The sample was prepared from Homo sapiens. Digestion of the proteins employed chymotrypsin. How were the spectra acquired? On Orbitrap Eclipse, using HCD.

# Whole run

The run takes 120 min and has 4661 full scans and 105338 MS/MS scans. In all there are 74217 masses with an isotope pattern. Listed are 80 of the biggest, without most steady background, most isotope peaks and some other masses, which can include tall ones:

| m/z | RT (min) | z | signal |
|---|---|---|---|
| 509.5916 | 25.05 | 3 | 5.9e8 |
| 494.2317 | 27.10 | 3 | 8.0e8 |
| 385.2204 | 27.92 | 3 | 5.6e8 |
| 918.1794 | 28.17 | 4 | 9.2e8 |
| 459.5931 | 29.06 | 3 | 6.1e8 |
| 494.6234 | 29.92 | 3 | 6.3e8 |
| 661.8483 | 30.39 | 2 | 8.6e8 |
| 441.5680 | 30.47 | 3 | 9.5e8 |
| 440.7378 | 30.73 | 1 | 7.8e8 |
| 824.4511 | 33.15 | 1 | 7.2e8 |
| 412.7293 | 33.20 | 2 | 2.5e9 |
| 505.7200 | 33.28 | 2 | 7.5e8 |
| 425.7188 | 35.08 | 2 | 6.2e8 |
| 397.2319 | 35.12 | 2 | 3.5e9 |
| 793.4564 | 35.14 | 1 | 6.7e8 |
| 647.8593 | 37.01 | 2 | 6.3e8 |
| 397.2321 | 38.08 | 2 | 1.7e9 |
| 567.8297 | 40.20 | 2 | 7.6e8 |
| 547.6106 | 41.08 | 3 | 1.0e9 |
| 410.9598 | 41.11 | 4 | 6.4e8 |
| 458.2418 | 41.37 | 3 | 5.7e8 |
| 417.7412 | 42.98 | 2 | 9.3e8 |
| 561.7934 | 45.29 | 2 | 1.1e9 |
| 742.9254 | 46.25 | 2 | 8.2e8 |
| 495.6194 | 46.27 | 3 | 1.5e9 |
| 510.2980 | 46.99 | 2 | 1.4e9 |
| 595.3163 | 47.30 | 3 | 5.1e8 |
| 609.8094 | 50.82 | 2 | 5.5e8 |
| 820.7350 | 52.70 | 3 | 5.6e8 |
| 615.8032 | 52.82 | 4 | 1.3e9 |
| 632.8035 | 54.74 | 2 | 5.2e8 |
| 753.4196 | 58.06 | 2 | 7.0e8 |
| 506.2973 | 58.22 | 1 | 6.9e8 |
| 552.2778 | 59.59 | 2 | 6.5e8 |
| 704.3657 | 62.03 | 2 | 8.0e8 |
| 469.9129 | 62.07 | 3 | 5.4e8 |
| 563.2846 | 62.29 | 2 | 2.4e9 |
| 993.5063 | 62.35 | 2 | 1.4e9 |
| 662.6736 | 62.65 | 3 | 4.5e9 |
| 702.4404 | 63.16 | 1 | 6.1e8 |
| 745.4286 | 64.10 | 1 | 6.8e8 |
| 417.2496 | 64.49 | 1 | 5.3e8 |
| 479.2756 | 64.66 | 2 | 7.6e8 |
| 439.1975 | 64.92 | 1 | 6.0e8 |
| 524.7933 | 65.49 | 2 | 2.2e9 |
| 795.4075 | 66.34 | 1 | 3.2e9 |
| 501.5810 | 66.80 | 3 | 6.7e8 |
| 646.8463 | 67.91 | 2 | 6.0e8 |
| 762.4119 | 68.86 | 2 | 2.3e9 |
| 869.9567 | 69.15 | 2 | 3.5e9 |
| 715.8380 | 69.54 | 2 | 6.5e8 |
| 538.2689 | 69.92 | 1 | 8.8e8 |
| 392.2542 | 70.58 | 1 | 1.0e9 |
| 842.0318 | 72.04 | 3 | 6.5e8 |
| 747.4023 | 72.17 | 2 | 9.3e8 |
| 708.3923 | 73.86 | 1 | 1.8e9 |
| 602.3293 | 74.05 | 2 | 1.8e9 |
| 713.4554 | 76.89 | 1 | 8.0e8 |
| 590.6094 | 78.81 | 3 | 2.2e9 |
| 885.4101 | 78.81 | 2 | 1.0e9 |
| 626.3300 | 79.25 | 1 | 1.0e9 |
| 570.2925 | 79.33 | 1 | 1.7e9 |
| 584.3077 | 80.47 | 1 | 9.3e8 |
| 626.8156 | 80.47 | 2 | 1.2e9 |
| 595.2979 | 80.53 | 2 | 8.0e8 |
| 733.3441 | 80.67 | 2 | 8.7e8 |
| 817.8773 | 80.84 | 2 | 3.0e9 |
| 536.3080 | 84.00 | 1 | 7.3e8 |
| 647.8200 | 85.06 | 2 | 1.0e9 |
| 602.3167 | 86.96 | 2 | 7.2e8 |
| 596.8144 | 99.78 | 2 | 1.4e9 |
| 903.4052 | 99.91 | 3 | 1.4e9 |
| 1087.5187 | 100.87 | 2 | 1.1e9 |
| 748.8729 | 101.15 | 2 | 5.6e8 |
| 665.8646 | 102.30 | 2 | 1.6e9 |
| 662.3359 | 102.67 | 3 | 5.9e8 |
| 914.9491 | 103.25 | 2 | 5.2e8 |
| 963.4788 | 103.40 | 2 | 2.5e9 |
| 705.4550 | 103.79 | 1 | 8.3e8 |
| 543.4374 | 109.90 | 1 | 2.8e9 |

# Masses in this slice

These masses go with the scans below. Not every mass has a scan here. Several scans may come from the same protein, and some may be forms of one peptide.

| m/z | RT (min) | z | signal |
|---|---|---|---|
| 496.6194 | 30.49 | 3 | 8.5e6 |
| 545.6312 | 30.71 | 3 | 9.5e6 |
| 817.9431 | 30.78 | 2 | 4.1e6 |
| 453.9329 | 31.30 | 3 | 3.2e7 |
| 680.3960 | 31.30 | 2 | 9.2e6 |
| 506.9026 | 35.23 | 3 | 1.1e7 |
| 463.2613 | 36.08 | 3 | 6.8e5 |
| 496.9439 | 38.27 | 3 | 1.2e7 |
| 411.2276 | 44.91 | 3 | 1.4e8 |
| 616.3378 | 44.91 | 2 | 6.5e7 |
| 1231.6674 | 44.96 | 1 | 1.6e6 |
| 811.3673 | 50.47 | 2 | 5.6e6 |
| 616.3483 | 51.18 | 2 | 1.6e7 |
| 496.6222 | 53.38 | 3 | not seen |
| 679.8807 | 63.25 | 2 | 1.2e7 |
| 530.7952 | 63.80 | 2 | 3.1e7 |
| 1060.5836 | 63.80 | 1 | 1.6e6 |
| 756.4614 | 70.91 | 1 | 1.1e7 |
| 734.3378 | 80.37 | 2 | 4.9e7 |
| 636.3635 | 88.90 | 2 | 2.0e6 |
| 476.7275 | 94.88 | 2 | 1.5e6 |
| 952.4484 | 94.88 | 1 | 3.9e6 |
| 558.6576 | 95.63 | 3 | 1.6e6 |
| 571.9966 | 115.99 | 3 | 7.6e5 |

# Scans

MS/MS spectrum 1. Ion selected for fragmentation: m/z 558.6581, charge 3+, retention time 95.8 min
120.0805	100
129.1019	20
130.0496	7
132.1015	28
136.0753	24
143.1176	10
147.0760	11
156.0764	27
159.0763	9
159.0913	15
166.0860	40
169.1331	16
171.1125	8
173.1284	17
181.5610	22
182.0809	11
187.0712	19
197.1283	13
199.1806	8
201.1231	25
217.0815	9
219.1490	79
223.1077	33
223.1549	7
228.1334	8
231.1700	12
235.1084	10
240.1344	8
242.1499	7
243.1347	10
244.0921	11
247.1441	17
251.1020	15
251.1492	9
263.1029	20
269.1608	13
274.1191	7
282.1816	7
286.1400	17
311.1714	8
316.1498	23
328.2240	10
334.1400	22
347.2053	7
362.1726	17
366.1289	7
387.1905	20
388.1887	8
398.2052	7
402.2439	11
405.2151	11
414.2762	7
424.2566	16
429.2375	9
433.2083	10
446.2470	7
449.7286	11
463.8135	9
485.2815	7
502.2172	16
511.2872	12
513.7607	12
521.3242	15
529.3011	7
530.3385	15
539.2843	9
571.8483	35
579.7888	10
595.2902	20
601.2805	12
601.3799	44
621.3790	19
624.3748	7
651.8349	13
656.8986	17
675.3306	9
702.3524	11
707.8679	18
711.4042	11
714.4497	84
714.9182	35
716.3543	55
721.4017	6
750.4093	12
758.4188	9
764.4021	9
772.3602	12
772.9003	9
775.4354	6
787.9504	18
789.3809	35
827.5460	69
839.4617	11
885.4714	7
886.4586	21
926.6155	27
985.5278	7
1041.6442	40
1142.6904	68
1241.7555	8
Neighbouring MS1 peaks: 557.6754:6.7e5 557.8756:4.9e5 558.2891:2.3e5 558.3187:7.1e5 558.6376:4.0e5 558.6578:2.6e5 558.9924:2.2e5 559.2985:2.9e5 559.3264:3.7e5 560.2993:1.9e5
Fragment ions: y3 +NLR (402.2439), y4 +K (530.3385), y5 +A (601.3799), y7 +II (827.5460), y7++ (414.2762), y8 +V (926.6155), y8++ (463.8135), y9 +D (1041.6442), y9++ (521.3242), y10 +T (1142.6904), y10++ (571.8483), y11 +V (1241.7555), y11++ (621.3790), y12++ +A (656.8986), y14++ +FD (787.9504), b2 +VF (247.1441), b3 +D (362.1726), b4 +A (433.2083), a2 (219.1490), a4 (405.2151), int DAV (286.1400), int VTD (316.1498), int FDA (334.1400), int DAVT (387.1905), int TDVI (429.2375), immonium F (120.0805)
Peptide call: VFDAVTDVIIAKNLR
ID confidence: 99%

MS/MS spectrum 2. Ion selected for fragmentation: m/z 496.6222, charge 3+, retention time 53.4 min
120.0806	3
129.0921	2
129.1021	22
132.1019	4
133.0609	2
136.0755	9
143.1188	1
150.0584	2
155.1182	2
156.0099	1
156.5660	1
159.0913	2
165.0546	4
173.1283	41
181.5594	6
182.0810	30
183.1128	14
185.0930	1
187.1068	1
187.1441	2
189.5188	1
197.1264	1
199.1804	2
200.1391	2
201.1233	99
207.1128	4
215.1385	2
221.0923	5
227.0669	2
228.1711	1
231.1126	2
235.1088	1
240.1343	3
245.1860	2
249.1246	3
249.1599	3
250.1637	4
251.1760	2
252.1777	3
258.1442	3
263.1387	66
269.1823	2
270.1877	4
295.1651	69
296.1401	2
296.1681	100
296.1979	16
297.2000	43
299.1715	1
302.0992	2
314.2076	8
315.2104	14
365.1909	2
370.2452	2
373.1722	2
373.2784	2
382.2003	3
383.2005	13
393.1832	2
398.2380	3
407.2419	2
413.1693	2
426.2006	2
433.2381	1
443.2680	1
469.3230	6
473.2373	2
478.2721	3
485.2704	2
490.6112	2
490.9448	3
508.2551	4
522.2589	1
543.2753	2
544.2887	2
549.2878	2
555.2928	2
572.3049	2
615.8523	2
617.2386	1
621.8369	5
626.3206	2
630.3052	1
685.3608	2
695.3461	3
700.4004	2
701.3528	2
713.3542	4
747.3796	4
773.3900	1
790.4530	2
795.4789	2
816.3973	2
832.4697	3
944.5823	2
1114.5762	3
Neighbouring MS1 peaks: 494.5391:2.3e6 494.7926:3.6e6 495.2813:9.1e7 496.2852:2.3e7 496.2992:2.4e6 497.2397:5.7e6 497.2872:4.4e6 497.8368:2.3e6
Fragment ions: y1 +L (132.1019), y2 +L (245.1860), y3 +K (373.2784), y3++ (187.1441), y9 (944.5823), b2 +KE (258.1442), b3 +D (373.1722), b5 +GI (543.2753), b6 +S (630.3052), b7 +A (701.3528), b10++ +AKD (508.2551), b11 +V (1114.5762), b12++ +K (621.8369), b2-H2O (240.1343), b4-NH3 (413.1693), b5-H2O++ (263.1387), precursor-NH3+++ (490.6112), precursor-NH3+++ M+1 (490.9448)
Peptide call: KEDGISAAKDVKLL at M+1
ID confidence: 90%

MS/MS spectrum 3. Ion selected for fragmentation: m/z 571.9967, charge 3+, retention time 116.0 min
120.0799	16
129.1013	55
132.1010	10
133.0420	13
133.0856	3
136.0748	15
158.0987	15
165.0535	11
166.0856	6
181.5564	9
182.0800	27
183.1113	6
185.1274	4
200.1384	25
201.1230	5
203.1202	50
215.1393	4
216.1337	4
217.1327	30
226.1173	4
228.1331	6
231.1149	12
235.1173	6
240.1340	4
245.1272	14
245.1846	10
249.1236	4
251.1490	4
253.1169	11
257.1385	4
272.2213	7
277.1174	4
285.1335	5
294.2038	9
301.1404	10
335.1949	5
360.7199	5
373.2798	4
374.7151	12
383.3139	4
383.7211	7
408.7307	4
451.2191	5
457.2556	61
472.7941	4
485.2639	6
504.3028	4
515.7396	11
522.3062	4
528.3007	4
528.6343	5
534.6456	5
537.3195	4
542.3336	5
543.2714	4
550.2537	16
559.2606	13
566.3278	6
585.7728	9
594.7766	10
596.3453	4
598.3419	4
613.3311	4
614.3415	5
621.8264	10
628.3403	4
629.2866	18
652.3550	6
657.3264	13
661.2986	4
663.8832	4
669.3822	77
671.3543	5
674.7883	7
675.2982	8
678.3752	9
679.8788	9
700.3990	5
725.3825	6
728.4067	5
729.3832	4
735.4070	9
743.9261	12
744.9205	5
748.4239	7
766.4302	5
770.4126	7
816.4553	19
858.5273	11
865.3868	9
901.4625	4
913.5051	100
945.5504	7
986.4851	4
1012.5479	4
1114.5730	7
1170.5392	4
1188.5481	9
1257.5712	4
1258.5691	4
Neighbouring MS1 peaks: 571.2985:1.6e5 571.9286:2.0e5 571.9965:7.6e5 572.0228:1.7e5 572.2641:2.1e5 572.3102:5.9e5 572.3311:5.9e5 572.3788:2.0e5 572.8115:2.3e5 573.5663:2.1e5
Fragment ions: y1 +L (132.1010), y2 +L (245.1846), y3 +K (373.2798), y9++ (472.7941), y13++ (679.8788), y14++ +K (743.9261), b2 +NL (228.1331), b4 +KE (485.2639), b6 +DG (657.3264), b7 +I (770.4126), b12++ (621.8264), b13++ +V (671.3543), b14++ +K (735.4070), a2 (200.1384), precursor-NH3+++ (566.3278)
Peptide call: NLKEDGISAAKDVKLL
ID confidence: 90%

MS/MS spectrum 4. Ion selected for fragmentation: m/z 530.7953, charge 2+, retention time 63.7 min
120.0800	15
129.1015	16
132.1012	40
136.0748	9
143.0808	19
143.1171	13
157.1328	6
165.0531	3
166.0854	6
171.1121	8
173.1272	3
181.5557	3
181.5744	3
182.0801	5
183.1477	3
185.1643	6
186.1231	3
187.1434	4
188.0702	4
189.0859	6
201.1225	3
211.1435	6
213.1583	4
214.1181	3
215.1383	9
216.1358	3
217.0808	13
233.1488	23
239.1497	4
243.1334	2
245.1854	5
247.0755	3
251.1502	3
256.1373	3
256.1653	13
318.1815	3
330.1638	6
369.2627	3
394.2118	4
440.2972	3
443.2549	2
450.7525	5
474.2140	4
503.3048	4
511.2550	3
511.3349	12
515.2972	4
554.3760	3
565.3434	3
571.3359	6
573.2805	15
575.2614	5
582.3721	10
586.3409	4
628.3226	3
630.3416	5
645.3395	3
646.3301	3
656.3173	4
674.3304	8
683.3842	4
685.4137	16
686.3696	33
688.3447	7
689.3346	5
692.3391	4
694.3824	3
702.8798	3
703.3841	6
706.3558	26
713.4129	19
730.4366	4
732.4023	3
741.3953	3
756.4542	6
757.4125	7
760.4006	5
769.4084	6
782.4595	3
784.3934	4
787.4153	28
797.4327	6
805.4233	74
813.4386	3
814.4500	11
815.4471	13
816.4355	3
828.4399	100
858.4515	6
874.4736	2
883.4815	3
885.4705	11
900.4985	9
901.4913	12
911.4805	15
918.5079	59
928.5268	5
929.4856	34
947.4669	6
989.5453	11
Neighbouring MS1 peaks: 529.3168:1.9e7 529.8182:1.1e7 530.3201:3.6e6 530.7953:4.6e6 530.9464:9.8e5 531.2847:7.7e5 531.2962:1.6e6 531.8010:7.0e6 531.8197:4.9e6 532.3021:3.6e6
Fragment ions: y1 +L (132.1012), y2 +T (233.1488), y6 (706.3558), y7 +V (805.4233), y8 +I (918.5079), y9 +A (989.5453), b2 +AA (143.0808), b3 +I (256.1653), b5 +VR (511.3349), b6 +A (582.3721), b7 +M (713.4129), b8 +D (828.4399), b9 +T (929.4856), y2-H2O (215.1383), y3-H2O (330.1638), y6-H2O (688.3447), y6-NH3 (689.3346), y7-H2O (787.4153), y7-H2O++ (394.2118), y8-H2O (900.4985), y8-H2O++ (450.7525), b6-NH3 (565.3434), b9-H2O (911.4805), a6 (554.3760), a7 (685.4137), a9 (901.4913), int IV-CO (185.1643), int DT-CO (189.0859), int IV (213.1583), int DT (217.0808), int MD (247.0755), int IVR (369.2627), int AIVR (440.2972), int RAMD (474.2140)
Peptide call: AAIVRAMDTL
ID confidence: 99%

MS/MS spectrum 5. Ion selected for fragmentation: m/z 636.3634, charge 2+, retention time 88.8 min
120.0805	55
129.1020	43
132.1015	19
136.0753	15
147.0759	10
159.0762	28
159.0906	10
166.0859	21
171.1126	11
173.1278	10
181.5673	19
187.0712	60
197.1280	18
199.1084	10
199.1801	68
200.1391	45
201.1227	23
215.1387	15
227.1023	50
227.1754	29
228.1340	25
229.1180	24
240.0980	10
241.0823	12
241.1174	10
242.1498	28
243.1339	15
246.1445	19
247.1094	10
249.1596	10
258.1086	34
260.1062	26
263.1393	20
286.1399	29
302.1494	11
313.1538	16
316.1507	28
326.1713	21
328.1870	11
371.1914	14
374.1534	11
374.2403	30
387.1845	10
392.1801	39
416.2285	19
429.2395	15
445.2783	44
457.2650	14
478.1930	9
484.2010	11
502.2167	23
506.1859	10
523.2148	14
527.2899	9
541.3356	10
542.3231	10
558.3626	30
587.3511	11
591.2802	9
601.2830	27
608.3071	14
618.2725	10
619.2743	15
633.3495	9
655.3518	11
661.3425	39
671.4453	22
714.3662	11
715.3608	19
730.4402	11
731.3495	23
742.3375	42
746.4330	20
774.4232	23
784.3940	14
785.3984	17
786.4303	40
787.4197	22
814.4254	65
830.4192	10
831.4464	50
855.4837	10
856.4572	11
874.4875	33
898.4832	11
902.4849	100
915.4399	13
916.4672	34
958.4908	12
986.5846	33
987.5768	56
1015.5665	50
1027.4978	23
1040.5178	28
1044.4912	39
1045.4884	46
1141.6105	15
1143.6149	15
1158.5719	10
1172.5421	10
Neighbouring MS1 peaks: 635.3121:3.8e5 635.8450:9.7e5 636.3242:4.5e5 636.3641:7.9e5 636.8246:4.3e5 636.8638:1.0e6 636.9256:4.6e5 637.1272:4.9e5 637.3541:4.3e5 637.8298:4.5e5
Fragment ions: y1 +L (132.1015), y2 +N (246.1445), y3 +K (374.2403), y4 +A (445.2783), y5 +I (558.3626), y6 +I (671.4453), y9 +TDV (986.5846), b2 +DA (187.0712), b3 +V (286.1399), b4 +T (387.1845), b5 +D (502.2167), b6 +V (601.2830), b7 +I (714.3662), b9 +IA (898.4832), y2-H2O (228.1340), y2-NH3 (229.1180), y5-NH3 (541.3356), b5-H2O (484.2010), a2 (159.0762)
Peptide call: DAVTDVIIAKNL
ID confidence: 99%

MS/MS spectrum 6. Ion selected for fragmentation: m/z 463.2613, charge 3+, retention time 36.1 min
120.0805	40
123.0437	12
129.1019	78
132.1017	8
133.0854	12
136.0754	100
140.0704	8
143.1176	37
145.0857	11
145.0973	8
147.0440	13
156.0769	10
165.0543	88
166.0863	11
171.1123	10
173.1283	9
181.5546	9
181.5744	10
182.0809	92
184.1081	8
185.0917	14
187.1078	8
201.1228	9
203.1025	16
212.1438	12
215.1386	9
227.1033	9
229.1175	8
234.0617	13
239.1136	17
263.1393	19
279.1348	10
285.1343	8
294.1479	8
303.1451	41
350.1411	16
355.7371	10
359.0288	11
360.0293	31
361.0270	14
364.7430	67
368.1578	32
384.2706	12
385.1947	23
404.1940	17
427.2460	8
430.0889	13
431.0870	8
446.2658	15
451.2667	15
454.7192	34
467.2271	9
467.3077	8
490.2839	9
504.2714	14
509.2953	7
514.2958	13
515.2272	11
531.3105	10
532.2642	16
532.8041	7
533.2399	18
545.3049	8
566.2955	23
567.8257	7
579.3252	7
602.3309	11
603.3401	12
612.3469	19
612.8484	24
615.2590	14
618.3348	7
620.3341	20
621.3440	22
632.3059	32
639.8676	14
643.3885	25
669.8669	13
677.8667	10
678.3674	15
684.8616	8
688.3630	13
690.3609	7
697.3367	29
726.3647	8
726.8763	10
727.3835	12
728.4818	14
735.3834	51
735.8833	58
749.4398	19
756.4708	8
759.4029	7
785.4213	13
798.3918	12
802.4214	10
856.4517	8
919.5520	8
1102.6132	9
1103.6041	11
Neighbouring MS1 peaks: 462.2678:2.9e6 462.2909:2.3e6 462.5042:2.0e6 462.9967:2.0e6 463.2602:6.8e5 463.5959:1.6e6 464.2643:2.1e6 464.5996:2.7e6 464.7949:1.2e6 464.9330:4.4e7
Fragment ions: y1 +F (166.0863), y2 +H (303.1451), y3 +T (404.1940), y4 +E (533.2399), y5 +V (632.3059), y7 +GI (802.4214), b3 +RVK (384.2706), b6 +TTG (643.3885), b7 +I (756.4708), y2-H2O (285.1343), y4-H2O (515.2272), y6-H2O (727.3835), b2-NH3++ (120.0805), b4-H2O (467.3077), b11-NH3++ (603.3401), a7 (728.4818)
Peptide call: RVKTTGIVETHF
ID confidence: 90%

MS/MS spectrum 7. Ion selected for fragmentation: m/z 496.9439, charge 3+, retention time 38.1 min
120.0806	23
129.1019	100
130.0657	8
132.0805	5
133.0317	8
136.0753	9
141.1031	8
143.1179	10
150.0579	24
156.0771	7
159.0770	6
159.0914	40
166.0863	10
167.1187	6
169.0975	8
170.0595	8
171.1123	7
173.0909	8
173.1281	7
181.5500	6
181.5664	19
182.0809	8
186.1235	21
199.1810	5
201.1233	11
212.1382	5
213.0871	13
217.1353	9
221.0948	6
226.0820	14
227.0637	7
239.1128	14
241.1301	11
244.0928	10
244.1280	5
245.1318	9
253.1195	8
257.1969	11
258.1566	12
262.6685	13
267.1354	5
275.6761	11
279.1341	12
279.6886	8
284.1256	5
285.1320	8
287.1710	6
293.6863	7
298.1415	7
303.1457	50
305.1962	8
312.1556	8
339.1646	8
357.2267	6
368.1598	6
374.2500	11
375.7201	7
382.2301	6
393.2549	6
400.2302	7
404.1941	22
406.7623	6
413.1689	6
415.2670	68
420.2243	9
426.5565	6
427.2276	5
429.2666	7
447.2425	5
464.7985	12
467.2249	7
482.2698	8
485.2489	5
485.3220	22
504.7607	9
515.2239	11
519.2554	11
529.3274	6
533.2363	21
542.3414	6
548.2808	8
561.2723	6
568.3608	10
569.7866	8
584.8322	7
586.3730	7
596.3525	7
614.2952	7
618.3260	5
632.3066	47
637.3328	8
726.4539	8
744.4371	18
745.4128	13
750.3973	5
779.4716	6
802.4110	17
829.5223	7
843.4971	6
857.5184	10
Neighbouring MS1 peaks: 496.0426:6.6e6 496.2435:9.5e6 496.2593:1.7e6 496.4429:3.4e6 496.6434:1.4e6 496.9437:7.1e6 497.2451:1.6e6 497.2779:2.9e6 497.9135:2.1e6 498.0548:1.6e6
Relative to scan 6, this peptide measures about 101.05 Da heavier. Recurring here: scan 6's y1, y2, y3, y4, y5 and y7. Shifted by that mass: that scan's b3 to 485.3220 (b4 here), b6 to 744.4371 (b7 here), b7 to 857.5184 (b8 here).
Fragment ions: y1 +F (166.0863), y2 +H (303.1457), y3 +T (404.1941), y4 +E (533.2363), y5 +V (632.3066), y7 +GI (802.4110), b2 +TR (258.1566), b3 +V (357.2267), b4 +K (485.3220), b5 +T (586.3730), b5++ (293.6863), b7 +TG (744.4371), b8 +I (857.5184), b8++ (429.2666), y4-H2O (515.2239), y5-H2O (614.2952), b2-NH3 (241.1301), b5-H2O (568.3608), b11-H2O++ (584.8322), a8 (829.5223), int ETH (368.1598), int VETH (467.2249), immonium F (120.0806)
Peptide call: TRVKTTGIVETHF
ID confidence: 99%

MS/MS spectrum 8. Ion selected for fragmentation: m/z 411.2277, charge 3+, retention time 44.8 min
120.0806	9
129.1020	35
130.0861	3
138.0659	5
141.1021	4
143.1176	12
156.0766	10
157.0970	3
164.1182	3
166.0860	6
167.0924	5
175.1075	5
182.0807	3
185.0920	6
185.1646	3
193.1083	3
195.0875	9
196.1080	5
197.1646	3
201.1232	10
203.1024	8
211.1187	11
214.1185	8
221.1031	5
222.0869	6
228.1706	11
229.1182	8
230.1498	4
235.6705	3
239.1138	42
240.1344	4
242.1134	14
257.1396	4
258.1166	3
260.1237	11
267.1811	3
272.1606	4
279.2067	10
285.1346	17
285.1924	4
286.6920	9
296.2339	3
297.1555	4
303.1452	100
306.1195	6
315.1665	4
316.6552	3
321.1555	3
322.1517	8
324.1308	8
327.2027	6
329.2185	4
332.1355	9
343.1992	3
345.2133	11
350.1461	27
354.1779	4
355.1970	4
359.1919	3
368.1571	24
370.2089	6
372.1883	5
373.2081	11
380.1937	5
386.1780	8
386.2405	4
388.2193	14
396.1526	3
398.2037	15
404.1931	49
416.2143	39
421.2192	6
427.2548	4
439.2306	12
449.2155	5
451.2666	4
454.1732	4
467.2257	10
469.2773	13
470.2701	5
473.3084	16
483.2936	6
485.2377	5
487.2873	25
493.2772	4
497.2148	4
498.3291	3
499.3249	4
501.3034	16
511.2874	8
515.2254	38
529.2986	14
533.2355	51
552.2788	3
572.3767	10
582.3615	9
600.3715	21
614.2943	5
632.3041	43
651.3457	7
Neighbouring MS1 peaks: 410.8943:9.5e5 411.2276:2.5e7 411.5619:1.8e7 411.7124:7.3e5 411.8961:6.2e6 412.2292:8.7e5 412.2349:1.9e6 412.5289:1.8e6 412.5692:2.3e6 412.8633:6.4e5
Compared with scan 6, the neutral mass is about 156.10 Da lighter. The peaks in common include scan 6's y1, y2, y3, y4 and y5. Moved by the same mass: scan 6's b3 to 228.1706 (b2 here), b6 to 487.2873 (b5 here), b7 to 600.3715 (b6 here).
Fragment ions: y1 +F (166.0860), y2 +H (303.1452), y3 +T (404.1931), y4 +E (533.2355), y5 +V (632.3041), y5++ (316.6552), b2 +VK (228.1706), b3 +T (329.2185), b5 +TG (487.2873), b6 +I (600.3715), y2-H2O (285.1346), y3-H2O (386.1780), y4-H2O (515.2254), y4-H2O++ (258.1166), y5-H2O (614.2943), b5-H2O (469.2773), b6-H2O (582.3615), a6 (572.3767), int TTG-H2O (242.1134), int TTG (260.1237), int TGI (272.1606), int ETH-H2O (350.1461), int ETH (368.1571), int TTGI (373.2081), int KTTG (388.2193), int VETH (467.2257), immonium F (120.0806)
Peptide call: VKTTGIVETHF
ID confidence: 98%

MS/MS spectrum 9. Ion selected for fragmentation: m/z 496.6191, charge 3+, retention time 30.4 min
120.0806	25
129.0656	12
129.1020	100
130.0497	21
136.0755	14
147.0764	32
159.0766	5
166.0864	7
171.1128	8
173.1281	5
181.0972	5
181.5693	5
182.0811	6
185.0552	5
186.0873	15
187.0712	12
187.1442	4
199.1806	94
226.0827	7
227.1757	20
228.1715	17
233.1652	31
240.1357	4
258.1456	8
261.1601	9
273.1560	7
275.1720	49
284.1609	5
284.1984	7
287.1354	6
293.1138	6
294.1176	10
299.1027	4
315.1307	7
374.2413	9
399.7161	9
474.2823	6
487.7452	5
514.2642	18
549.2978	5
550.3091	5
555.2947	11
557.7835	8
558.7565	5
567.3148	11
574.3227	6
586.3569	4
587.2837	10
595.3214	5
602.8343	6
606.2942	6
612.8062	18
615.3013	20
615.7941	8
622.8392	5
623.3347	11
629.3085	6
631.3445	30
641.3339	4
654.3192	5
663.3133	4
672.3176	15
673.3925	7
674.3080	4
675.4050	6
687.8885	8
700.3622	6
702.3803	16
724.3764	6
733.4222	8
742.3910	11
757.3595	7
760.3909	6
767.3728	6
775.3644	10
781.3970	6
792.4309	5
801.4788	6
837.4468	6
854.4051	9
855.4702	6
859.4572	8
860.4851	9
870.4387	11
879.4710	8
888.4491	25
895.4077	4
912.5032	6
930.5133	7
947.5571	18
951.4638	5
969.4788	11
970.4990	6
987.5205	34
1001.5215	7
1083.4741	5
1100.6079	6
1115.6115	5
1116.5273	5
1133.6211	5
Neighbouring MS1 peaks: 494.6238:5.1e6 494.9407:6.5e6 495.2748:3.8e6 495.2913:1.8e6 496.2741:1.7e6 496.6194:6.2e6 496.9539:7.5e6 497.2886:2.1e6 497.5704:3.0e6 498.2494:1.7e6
Fragment ions: y1 +Q (147.0764), y2 +K (275.1720), y3 +V (374.2413), y6 +STI (675.4050), y9 +SGK (947.5571), y9++ (474.2823), y11 +GE (1133.6211), y11++ (567.3148), y12++ +A (602.8343), y13++ +G (631.3445), y14++ +L (687.8885), b2 +LL (227.1757), b3 +G (284.1984), b11 (1001.5215), y1-H2O (129.0656), y1-NH3 (130.0497), y2-NH3 (258.1456), y11-H2O (1115.6115), b12-NH3++ (549.2978), a2 (199.1806), int GAG (186.0873), int SGK (273.1560), int GAGE (315.1307)
Peptide call: LLGAGESGKSTIVKQ
ID confidence: 99%

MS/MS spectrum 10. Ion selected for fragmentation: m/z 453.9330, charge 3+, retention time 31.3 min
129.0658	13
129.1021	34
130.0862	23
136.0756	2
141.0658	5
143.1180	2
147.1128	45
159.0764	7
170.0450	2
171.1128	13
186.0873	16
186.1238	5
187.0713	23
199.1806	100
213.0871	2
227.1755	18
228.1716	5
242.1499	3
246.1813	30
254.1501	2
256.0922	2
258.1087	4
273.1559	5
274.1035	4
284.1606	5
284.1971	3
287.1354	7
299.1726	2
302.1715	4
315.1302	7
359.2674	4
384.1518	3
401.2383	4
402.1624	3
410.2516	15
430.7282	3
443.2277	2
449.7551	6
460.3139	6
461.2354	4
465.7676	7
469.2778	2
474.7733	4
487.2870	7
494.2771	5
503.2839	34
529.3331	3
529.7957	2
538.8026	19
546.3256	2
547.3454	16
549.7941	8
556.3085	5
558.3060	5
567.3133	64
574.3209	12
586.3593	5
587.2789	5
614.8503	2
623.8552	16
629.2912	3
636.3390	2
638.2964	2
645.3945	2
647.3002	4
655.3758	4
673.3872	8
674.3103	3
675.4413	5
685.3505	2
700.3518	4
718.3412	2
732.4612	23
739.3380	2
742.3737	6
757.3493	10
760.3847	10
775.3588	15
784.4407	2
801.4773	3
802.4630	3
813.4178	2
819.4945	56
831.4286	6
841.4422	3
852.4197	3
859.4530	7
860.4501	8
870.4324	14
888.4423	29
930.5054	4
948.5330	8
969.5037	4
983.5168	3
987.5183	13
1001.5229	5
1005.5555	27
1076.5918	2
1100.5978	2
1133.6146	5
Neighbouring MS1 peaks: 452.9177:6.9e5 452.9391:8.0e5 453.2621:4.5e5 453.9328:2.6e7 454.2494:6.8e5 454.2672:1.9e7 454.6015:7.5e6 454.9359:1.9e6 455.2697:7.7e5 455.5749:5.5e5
Relative to scan 9, this peptide measures about 128.06 Da lighter. Shared peaks include scan 9's b2, b3 and b11. Moved by the same mass, divided by the ion's charge: that scan's y2 to 147.1128 (y1 here), y3 to 246.1813 (y2 here), y6 to 547.3454 (y5 here), y9 to 819.4945 (y8 here), y9++ to 410.2516 (y8++ here).
Fragment ions: y1 +K (147.1128), y2 +V (246.1813), y3 +I (359.2674), y4 +T (460.3139), y5 +S (547.3454), y6 +K (675.4413), y7 +G (732.4612), y8 +S (819.4945), y8++ (410.2516), y9 +E (948.5330), y9++ (474.7733), y10 +G (1005.5555), y10++ (503.2839), y11 +A (1076.5918), y11++ (538.8026), y12 +G (1133.6146), y12++ (567.3133), y13++ +L (623.8552), b2 +LL (227.1755), b3 +G (284.1971), b8 (685.3505), b11 +KST (1001.5229), y1-H2O (129.1021), y1-NH3 (130.0862), y2-H2O (228.1716), y5-H2O (529.3331), y8-H2O (801.4773), y8-NH3 (802.4630), y9-H2O++ (465.7676), y10-H2O++ (494.2771), y11-H2O++ (529.7957), y12-H2O++ (558.3060), y13-H2O++ (614.8503), b11-H2O (983.5168), a2 (199.1806), int GA (129.0658), int LG-CO (143.1180), int GE-CO (159.0764), int LG (171.1128), int GAG (186.0873), int GK (186.1238), int GE (187.0713), int LGA (242.1499), int GES-H2O (256.0922), int AGE (258.1087), int SGK (273.1559), int GES (274.1035), int STI-H2O (284.1606), int LGAG (299.1726), int STI (302.1715), int GAGE (315.1302), int STIV (401.2383)
Peptide call: LLGAGESGKSTIVK
ID confidence: 99%

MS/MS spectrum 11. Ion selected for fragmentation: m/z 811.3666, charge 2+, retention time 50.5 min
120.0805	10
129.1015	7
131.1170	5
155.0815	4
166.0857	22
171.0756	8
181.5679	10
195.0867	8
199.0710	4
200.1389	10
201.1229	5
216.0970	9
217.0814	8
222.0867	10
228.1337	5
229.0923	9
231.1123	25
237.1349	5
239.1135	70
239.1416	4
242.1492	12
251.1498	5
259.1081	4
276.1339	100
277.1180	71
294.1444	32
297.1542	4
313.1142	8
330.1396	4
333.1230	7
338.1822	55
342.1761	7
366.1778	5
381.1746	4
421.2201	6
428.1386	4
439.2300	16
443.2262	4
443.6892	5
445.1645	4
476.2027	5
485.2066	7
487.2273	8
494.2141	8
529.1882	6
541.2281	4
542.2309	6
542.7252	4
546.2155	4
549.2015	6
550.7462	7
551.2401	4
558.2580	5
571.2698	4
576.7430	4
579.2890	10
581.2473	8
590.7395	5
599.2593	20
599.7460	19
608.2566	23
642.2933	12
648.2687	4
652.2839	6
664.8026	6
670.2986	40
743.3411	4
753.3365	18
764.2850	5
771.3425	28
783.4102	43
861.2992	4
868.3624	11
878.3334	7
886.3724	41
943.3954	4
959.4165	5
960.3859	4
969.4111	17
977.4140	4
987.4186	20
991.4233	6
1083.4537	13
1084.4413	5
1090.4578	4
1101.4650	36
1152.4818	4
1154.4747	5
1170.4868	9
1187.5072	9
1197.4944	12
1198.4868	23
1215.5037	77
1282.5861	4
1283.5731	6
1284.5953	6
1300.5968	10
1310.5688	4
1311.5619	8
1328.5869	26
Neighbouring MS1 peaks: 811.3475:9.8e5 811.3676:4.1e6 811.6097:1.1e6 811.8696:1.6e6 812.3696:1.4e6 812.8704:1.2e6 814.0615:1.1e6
Fragment ions: y1 +F (166.0857), y2 +Q (294.1444), b2 +TH (239.1135), b3 +V (338.1822), b4 +T (439.2300), b5 +C(cam) (599.2593), b6 +A (670.2986), b7 +T (771.3425), b8 +D (886.3724), b8++ (443.6892), b9 +T (987.4186), b9++ (494.2141), b10 +N (1101.4650), b10++ (551.2401), b11 +N (1215.5037), b11++ (608.2566), b12 +I (1328.5869), b12++ (664.8026), y2-H2O (276.1339), y2-NH3 (277.1180), b4-H2O (421.2201), b5-H2O (581.2473), b6-H2O (652.2839), b7-H2O (753.3365), b8-H2O (868.3624), b9-H2O (969.4111), b9-H2O++ (485.2066), b10-H2O (1083.4537), b10-NH3 (1084.4413), b10-H2O++ (542.2309), b10-NH3++ (542.7252), b11-H2O (1197.4944), b11-NH3 (1198.4868), b11-NH3++ (599.7460), b12-H2O (1310.5688), b12-NH3 (1311.5619), a11 (1187.5072), a12 (1300.5968), int TD-H2O (199.0710), int NI-CO (200.1389), int VT (201.1229), int TN (216.0970), int TD (217.0814), int NI (228.1337), int NN (229.0923), int HV (237.1349), int IQ (242.1492), int TNN (330.1396), int TC(cam)A (333.1230), int NNI (342.1761), int TNNI (443.2262), int DTNN (445.1645), immonium F (120.0805)
Peptide call: THVTC(cam)ATDTNNIQF
ID confidence: 99%

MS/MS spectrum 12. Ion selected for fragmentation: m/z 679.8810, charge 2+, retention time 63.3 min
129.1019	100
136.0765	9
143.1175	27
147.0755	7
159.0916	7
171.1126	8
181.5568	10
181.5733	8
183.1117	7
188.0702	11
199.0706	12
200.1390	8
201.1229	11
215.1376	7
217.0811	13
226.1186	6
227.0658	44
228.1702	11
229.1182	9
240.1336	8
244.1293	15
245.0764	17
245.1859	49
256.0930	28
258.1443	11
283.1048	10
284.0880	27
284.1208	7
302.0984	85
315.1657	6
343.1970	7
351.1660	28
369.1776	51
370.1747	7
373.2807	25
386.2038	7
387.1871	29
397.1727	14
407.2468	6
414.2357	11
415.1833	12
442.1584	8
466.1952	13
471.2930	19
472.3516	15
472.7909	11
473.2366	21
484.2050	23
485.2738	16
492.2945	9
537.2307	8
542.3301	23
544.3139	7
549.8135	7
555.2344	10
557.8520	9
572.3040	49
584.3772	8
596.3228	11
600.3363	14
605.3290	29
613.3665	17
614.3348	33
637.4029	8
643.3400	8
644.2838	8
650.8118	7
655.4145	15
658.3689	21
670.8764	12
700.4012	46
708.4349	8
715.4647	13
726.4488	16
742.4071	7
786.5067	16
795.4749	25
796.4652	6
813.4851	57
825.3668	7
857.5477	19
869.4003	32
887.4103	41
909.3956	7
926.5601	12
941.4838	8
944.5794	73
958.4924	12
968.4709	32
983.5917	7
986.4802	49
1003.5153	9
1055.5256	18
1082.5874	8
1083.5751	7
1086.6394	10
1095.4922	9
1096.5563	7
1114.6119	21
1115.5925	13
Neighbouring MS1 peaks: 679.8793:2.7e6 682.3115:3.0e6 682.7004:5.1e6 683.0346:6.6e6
Compared with scan 3, this peptide measures about 355.22 Da lighter. Recurring here: that scan's y2, y3 and y9++. Shifted by that mass: that scan's b6 to 302.0984 (b3 here), b7 to 415.1833 (b4 here).
Fragment ions: y2 +LL (245.1859), y3 +K (373.2807), y4 +V (472.3516), y6 +KD (715.4647), y7 +A (786.5067), y8 +A (857.5477), y9 +S (944.5794), y9++ (472.7909), y11++ +GI (557.8520), b2 +ED (245.0764), b3 +G (302.0984), b4 +I (415.1833), b7 +SAA (644.2838), b9 +KD (887.4103), b10 +V (986.4802), b12++ +KL (614.3348), y9-H2O (926.5601), b2-H2O (227.0658), b3-H2O (284.0880), b4-H2O (397.1727), b5-H2O (484.2050), b6-H2O (555.2344), b9-H2O (869.4003), b10-H2O (968.4709), b11-H2O (1096.5563), b12-H2O++ (605.3290), a2 (217.0811), a4 (387.1871), precursor-H2O++ (670.8764), int GI-CO (143.1175), int GI (171.1126), int IS-H2O (183.1117), int AK (200.1390), int IS (201.1229), int VK (228.1702), int GIS-H2O (240.1336), int KD (244.1293), int GIS (258.1443), int AKD (315.1657), int KDV (343.1970), int AAKD (386.2038), int AKDV (414.2357), int KDVK (471.2930)
Peptide call: EDGISAAKDVKLL
ID confidence: 99%

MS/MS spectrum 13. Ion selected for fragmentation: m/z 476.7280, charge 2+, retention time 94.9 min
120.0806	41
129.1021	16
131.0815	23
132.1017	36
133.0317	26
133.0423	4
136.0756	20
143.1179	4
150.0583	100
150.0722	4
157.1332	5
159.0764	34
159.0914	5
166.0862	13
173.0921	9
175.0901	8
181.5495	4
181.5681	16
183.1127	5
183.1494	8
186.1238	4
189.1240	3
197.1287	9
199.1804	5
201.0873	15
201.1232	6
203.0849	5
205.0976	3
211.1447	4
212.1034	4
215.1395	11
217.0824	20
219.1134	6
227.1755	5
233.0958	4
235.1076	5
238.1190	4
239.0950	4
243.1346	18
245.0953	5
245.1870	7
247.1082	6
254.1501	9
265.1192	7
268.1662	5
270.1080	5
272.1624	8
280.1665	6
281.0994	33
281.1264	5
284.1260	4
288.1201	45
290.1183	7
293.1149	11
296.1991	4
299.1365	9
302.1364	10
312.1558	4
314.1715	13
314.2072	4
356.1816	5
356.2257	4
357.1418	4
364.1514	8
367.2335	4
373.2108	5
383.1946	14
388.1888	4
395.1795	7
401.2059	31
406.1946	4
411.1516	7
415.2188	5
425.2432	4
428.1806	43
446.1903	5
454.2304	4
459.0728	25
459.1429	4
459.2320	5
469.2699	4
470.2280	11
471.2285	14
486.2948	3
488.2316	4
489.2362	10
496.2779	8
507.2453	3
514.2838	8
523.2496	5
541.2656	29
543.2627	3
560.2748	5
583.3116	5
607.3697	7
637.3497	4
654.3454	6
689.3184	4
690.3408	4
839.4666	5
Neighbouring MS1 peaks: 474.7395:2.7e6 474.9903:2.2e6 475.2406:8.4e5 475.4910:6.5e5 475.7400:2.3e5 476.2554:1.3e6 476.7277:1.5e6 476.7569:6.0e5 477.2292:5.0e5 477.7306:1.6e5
Fragment ions: y1 +M (150.0583), y2 +M (281.0994), b2 +SA (159.0764), b3 +E (288.1201), b4 +L (401.2059), b5 +L (514.2838), b3-H2O (270.1080), b4-H2O (383.1946), b5-H2O (496.2779), b6-H2O (583.3116), b7-H2O (654.3454), a2 (131.0815), a4 (373.2108), a5 (486.2948), int LSA-H2O (254.1501), int LSA (272.1624), int SAM (290.1183), int LLS-H2O (296.1991), int AEL (314.1715), int LLS (314.2072)
Peptide call: SAELLSAMM
ID confidence: 99%

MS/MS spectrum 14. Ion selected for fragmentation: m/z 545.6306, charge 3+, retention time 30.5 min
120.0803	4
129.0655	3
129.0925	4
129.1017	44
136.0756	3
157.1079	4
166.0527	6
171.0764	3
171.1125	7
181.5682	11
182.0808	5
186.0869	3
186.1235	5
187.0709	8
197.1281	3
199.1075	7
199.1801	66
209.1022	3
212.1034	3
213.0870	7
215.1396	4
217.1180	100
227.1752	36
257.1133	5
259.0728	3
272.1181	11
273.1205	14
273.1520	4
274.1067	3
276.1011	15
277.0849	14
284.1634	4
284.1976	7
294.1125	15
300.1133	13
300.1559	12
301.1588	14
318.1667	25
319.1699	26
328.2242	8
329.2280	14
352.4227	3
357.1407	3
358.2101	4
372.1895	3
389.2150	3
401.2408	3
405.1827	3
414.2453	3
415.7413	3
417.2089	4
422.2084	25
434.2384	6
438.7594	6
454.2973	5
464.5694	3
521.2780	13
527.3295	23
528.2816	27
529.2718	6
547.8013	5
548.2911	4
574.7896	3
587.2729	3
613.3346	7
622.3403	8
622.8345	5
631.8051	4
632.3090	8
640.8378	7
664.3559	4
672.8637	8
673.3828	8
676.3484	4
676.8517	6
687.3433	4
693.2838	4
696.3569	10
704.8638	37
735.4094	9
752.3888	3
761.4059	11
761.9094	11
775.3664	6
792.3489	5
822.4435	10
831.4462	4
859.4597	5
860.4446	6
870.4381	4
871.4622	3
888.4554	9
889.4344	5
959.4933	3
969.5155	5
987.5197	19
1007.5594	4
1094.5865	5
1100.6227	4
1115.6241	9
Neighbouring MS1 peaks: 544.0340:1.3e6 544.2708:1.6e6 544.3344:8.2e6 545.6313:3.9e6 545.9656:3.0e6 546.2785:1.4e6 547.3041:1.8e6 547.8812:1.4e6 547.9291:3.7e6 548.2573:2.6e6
Compared with scan 9, this peptide measures about 147.03 Da heavier. The peaks in common include scan 9's b2 and b3. Shifted by that mass: scan 9's y1 to 294.1125 (y2 here), y2 to 422.2084 (y3 here), y3 to 521.2780 (y4 here), y6 to 822.4435 (y7 here), y9 to 1094.5865 (y10 here).
Fragment ions: y1 +M(ox) (166.0527), y2 +Q (294.1125), y3 +K (422.2084), y4 +V (521.2780), y6 +TI (735.4094), y7 +S (822.4435), y9 +GK (1007.5594), y10 +S (1094.5865), y10++ (547.8013), y12++ +GE (640.8378), y13++ +A (676.3484), y14++ +G (704.8638), y15++ +L (761.4059), b2 +LL (227.1752), b3 +G (284.1976), y2-H2O (276.1011), y2-NH3 (277.0849), y3-CH4SO (358.2101), y3-NH3 (405.1827), y12-NH3++ (632.3090), y14-CH4SO++ (672.8637), y14-NH3++ (696.3569), y15-H2O++ (752.3888), a2 (199.1801), int GAG (186.0869), int GES (274.1067), int STIV (401.2408), y15++ M+1 (761.9094)
Peptide call: LLGAGESGKSTIVKQM(ox)
ID confidence: 99%

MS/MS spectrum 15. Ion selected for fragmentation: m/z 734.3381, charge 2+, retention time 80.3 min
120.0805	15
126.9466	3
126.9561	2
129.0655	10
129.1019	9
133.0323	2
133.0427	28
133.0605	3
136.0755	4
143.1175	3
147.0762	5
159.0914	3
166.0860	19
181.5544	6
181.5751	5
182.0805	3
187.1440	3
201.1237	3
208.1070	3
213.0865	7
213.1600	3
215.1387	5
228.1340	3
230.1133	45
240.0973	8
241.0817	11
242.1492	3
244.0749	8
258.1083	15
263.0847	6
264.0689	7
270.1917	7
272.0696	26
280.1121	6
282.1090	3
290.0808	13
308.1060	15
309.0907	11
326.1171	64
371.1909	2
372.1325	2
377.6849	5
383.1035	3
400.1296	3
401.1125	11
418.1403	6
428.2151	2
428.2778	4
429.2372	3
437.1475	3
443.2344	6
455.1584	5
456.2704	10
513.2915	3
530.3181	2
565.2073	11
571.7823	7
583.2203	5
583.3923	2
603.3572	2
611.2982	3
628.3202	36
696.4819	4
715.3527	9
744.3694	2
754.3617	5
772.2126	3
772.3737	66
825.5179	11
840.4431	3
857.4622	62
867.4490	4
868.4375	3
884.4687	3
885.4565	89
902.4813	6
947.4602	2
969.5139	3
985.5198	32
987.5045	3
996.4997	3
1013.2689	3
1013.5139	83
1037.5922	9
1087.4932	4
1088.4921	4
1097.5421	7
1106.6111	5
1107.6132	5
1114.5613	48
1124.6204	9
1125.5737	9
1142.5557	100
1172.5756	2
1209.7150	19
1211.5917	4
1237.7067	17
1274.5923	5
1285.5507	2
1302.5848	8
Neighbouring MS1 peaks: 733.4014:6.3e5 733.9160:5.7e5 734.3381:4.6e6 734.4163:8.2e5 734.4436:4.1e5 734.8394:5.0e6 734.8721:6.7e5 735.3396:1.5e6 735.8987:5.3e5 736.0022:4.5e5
Fragment ions: y1 +F (166.0860), y2 +C(cam) (326.1171), y3 +E (455.1584), y4 +Q (583.2203), b2 +RL (270.1917), b3 +W (456.2704), b4 +G (513.2915), b5 +D (628.3202), b6 +S (715.3527), b7 +G (772.3737), b8 +I (885.4565), b8++ (443.2344), b9 +Q (1013.5139), b10 +E (1142.5557), b10++ (571.7823), b11 +C(cam) (1302.5848), y2-H2O (308.1060), y3-H2O (437.1475), y4-H2O (565.2073), b5-NH3 (611.2982), b7-H2O (754.3617), b7-H2O++ (377.6849), b8-H2O (867.4490), b8-NH3 (868.4375), b11-NH3 (1285.5507), a3 (428.2778), a8 (857.4622), a9 (985.5198), a10 (1114.5613), a11 (1274.5923), int QE-CO (230.1133), int QE-H2O (240.0973), int IQ (242.1492), int QE (258.1083), int EC(cam)-H2O (272.0696), int EC(cam) (290.0808), int IQE (371.1909), int QEC(cam)-H2O (400.1296), int QEC(cam) (418.1403), int GIQE (428.2151), immonium F (120.0805), immonium C(cam) (133.0427), immonium W (159.0914)
Peptide call: RLWGDSGIQEC(cam)F
ID confidence: 99%

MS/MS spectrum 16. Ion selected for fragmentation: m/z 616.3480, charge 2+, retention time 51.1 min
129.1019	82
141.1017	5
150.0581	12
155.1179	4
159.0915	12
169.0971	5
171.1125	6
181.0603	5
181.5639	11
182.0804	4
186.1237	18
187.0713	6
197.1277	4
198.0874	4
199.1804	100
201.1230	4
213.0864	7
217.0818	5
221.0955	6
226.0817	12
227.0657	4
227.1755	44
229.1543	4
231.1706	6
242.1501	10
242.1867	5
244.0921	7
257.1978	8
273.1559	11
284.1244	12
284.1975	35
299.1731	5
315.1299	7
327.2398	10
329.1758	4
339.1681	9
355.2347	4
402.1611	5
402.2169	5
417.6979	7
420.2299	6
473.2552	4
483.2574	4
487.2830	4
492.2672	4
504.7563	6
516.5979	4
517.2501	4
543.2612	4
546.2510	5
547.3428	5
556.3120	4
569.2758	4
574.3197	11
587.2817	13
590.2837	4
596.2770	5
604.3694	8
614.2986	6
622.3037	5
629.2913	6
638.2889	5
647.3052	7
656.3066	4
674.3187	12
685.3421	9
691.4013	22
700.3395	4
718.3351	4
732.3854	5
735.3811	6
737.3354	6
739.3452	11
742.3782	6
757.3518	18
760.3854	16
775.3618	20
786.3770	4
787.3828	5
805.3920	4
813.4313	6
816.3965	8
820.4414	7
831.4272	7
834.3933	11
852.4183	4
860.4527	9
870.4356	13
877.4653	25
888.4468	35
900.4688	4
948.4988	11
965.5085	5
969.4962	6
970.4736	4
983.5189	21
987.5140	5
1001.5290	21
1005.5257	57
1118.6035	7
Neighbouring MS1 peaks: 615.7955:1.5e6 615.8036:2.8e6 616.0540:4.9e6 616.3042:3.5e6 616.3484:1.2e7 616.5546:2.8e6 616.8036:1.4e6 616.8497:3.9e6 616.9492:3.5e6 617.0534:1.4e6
Relative to scan 10, the neutral mass is about 128.10 Da lighter. Recurring here: that scan's b2, b3, b8 and b11. Moved by the same mass: scan 10's y3 to 231.1706 (y2 here), y6 to 547.3428 (y5 here), y7 to 604.3694 (y6 here), y8 to 691.4013 (y7 here), y9 to 820.4414 (y8 here).
Fragment ions: y2 +IV (231.1706), y5 +KST (547.3428), y6 +G (604.3694), y7 +S (691.4013), y8 +E (820.4414), y9 +G (877.4653), y10 +A (948.4988), y11 +G (1005.5257), y12 +L (1118.6035), b2 +LL (227.1755), b3 +G (284.1975), b4 +A (355.2347), b8 (685.3421), b10 +KS (900.4688), b11 +T (1001.5290), y8-NH3++ (402.2169), y11-H2O (987.5140), b11-H2O (983.5189), b11-H2O++ (492.2672), a2 (199.1804), a4 (327.2398), int LGA (242.1501), int SGK (273.1559), int LGAG (299.1731), int GAGE (315.1299)
Peptide call: LLGAGESGKSTIV
ID confidence: 99%

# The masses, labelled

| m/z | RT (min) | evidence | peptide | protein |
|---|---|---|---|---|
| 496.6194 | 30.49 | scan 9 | LLGAGESGKSTIVKQ | GNAO1 (or a close relative) |
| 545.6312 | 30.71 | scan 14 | LLGAGESGKSTIVKQM(ox) | GNAO1 (or a close relative) |
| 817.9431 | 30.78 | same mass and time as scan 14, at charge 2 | LLGAGESGKSTIVKQM(ox) | GNAO1 (or a close relative) |
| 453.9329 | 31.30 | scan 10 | LLGAGESGKSTIVK | GNAO1 (or a close relative) |
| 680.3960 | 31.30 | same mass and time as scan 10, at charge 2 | LLGAGESGKSTIVK | GNAO1 (or a close relative) |
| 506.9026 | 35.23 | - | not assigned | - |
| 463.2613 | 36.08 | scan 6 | RVKTTGIVETHF | GNAO1 (or a close relative) |
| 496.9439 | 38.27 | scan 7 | TRVKTTGIVETHF | GNAO1 (or a close relative) |
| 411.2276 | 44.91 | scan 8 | VKTTGIVETHF | GNAO1 (or a close relative) |
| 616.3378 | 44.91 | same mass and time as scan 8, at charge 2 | VKTTGIVETHF | GNAO1 (or a close relative) |
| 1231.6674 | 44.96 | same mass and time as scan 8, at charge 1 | VKTTGIVETHF | GNAO1 (or a close relative) |
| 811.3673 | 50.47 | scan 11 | THVTC(cam)ATDTNNIQF | a variant or close relative of GNAO1 |
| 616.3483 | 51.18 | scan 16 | LLGAGESGKSTIV | GNAO1 (or a close relative) |
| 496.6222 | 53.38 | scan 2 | KEDGISAAKDVKLL at M+1 | GNAO1 |
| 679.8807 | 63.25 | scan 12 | EDGISAAKDVKLL | GNAO1 |
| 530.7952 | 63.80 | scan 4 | AAIVRAMDTL | GNAO1 |
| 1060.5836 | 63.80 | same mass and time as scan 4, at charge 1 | AAIVRAMDTL | GNAO1 |
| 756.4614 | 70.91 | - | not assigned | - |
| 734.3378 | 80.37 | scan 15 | RLWGDSGIQEC(cam)F | GNAO1 |
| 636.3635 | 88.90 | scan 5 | DAVTDVIIAKNL | a variant or close relative of GNAO1 |
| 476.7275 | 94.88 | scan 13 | SAELLSAMM | GNAO1 |
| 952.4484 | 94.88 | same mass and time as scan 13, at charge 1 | SAELLSAMM | GNAO1 |
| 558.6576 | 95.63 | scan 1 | VFDAVTDVIIAKNLR | a variant or close relative of GNAO1 |
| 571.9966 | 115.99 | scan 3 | NLKEDGISAAKDVKLL | GNAO1 |

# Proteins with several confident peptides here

- Scans 1, 2, 3, 4, 5, 6, 7, 8, 9, 10, 11, 12, 13, 14, 15 and 16: 16 peptides of Guanine nucleotide-binding protein G(o) subunit alpha (GNAO1, P09471) or of its close relatives.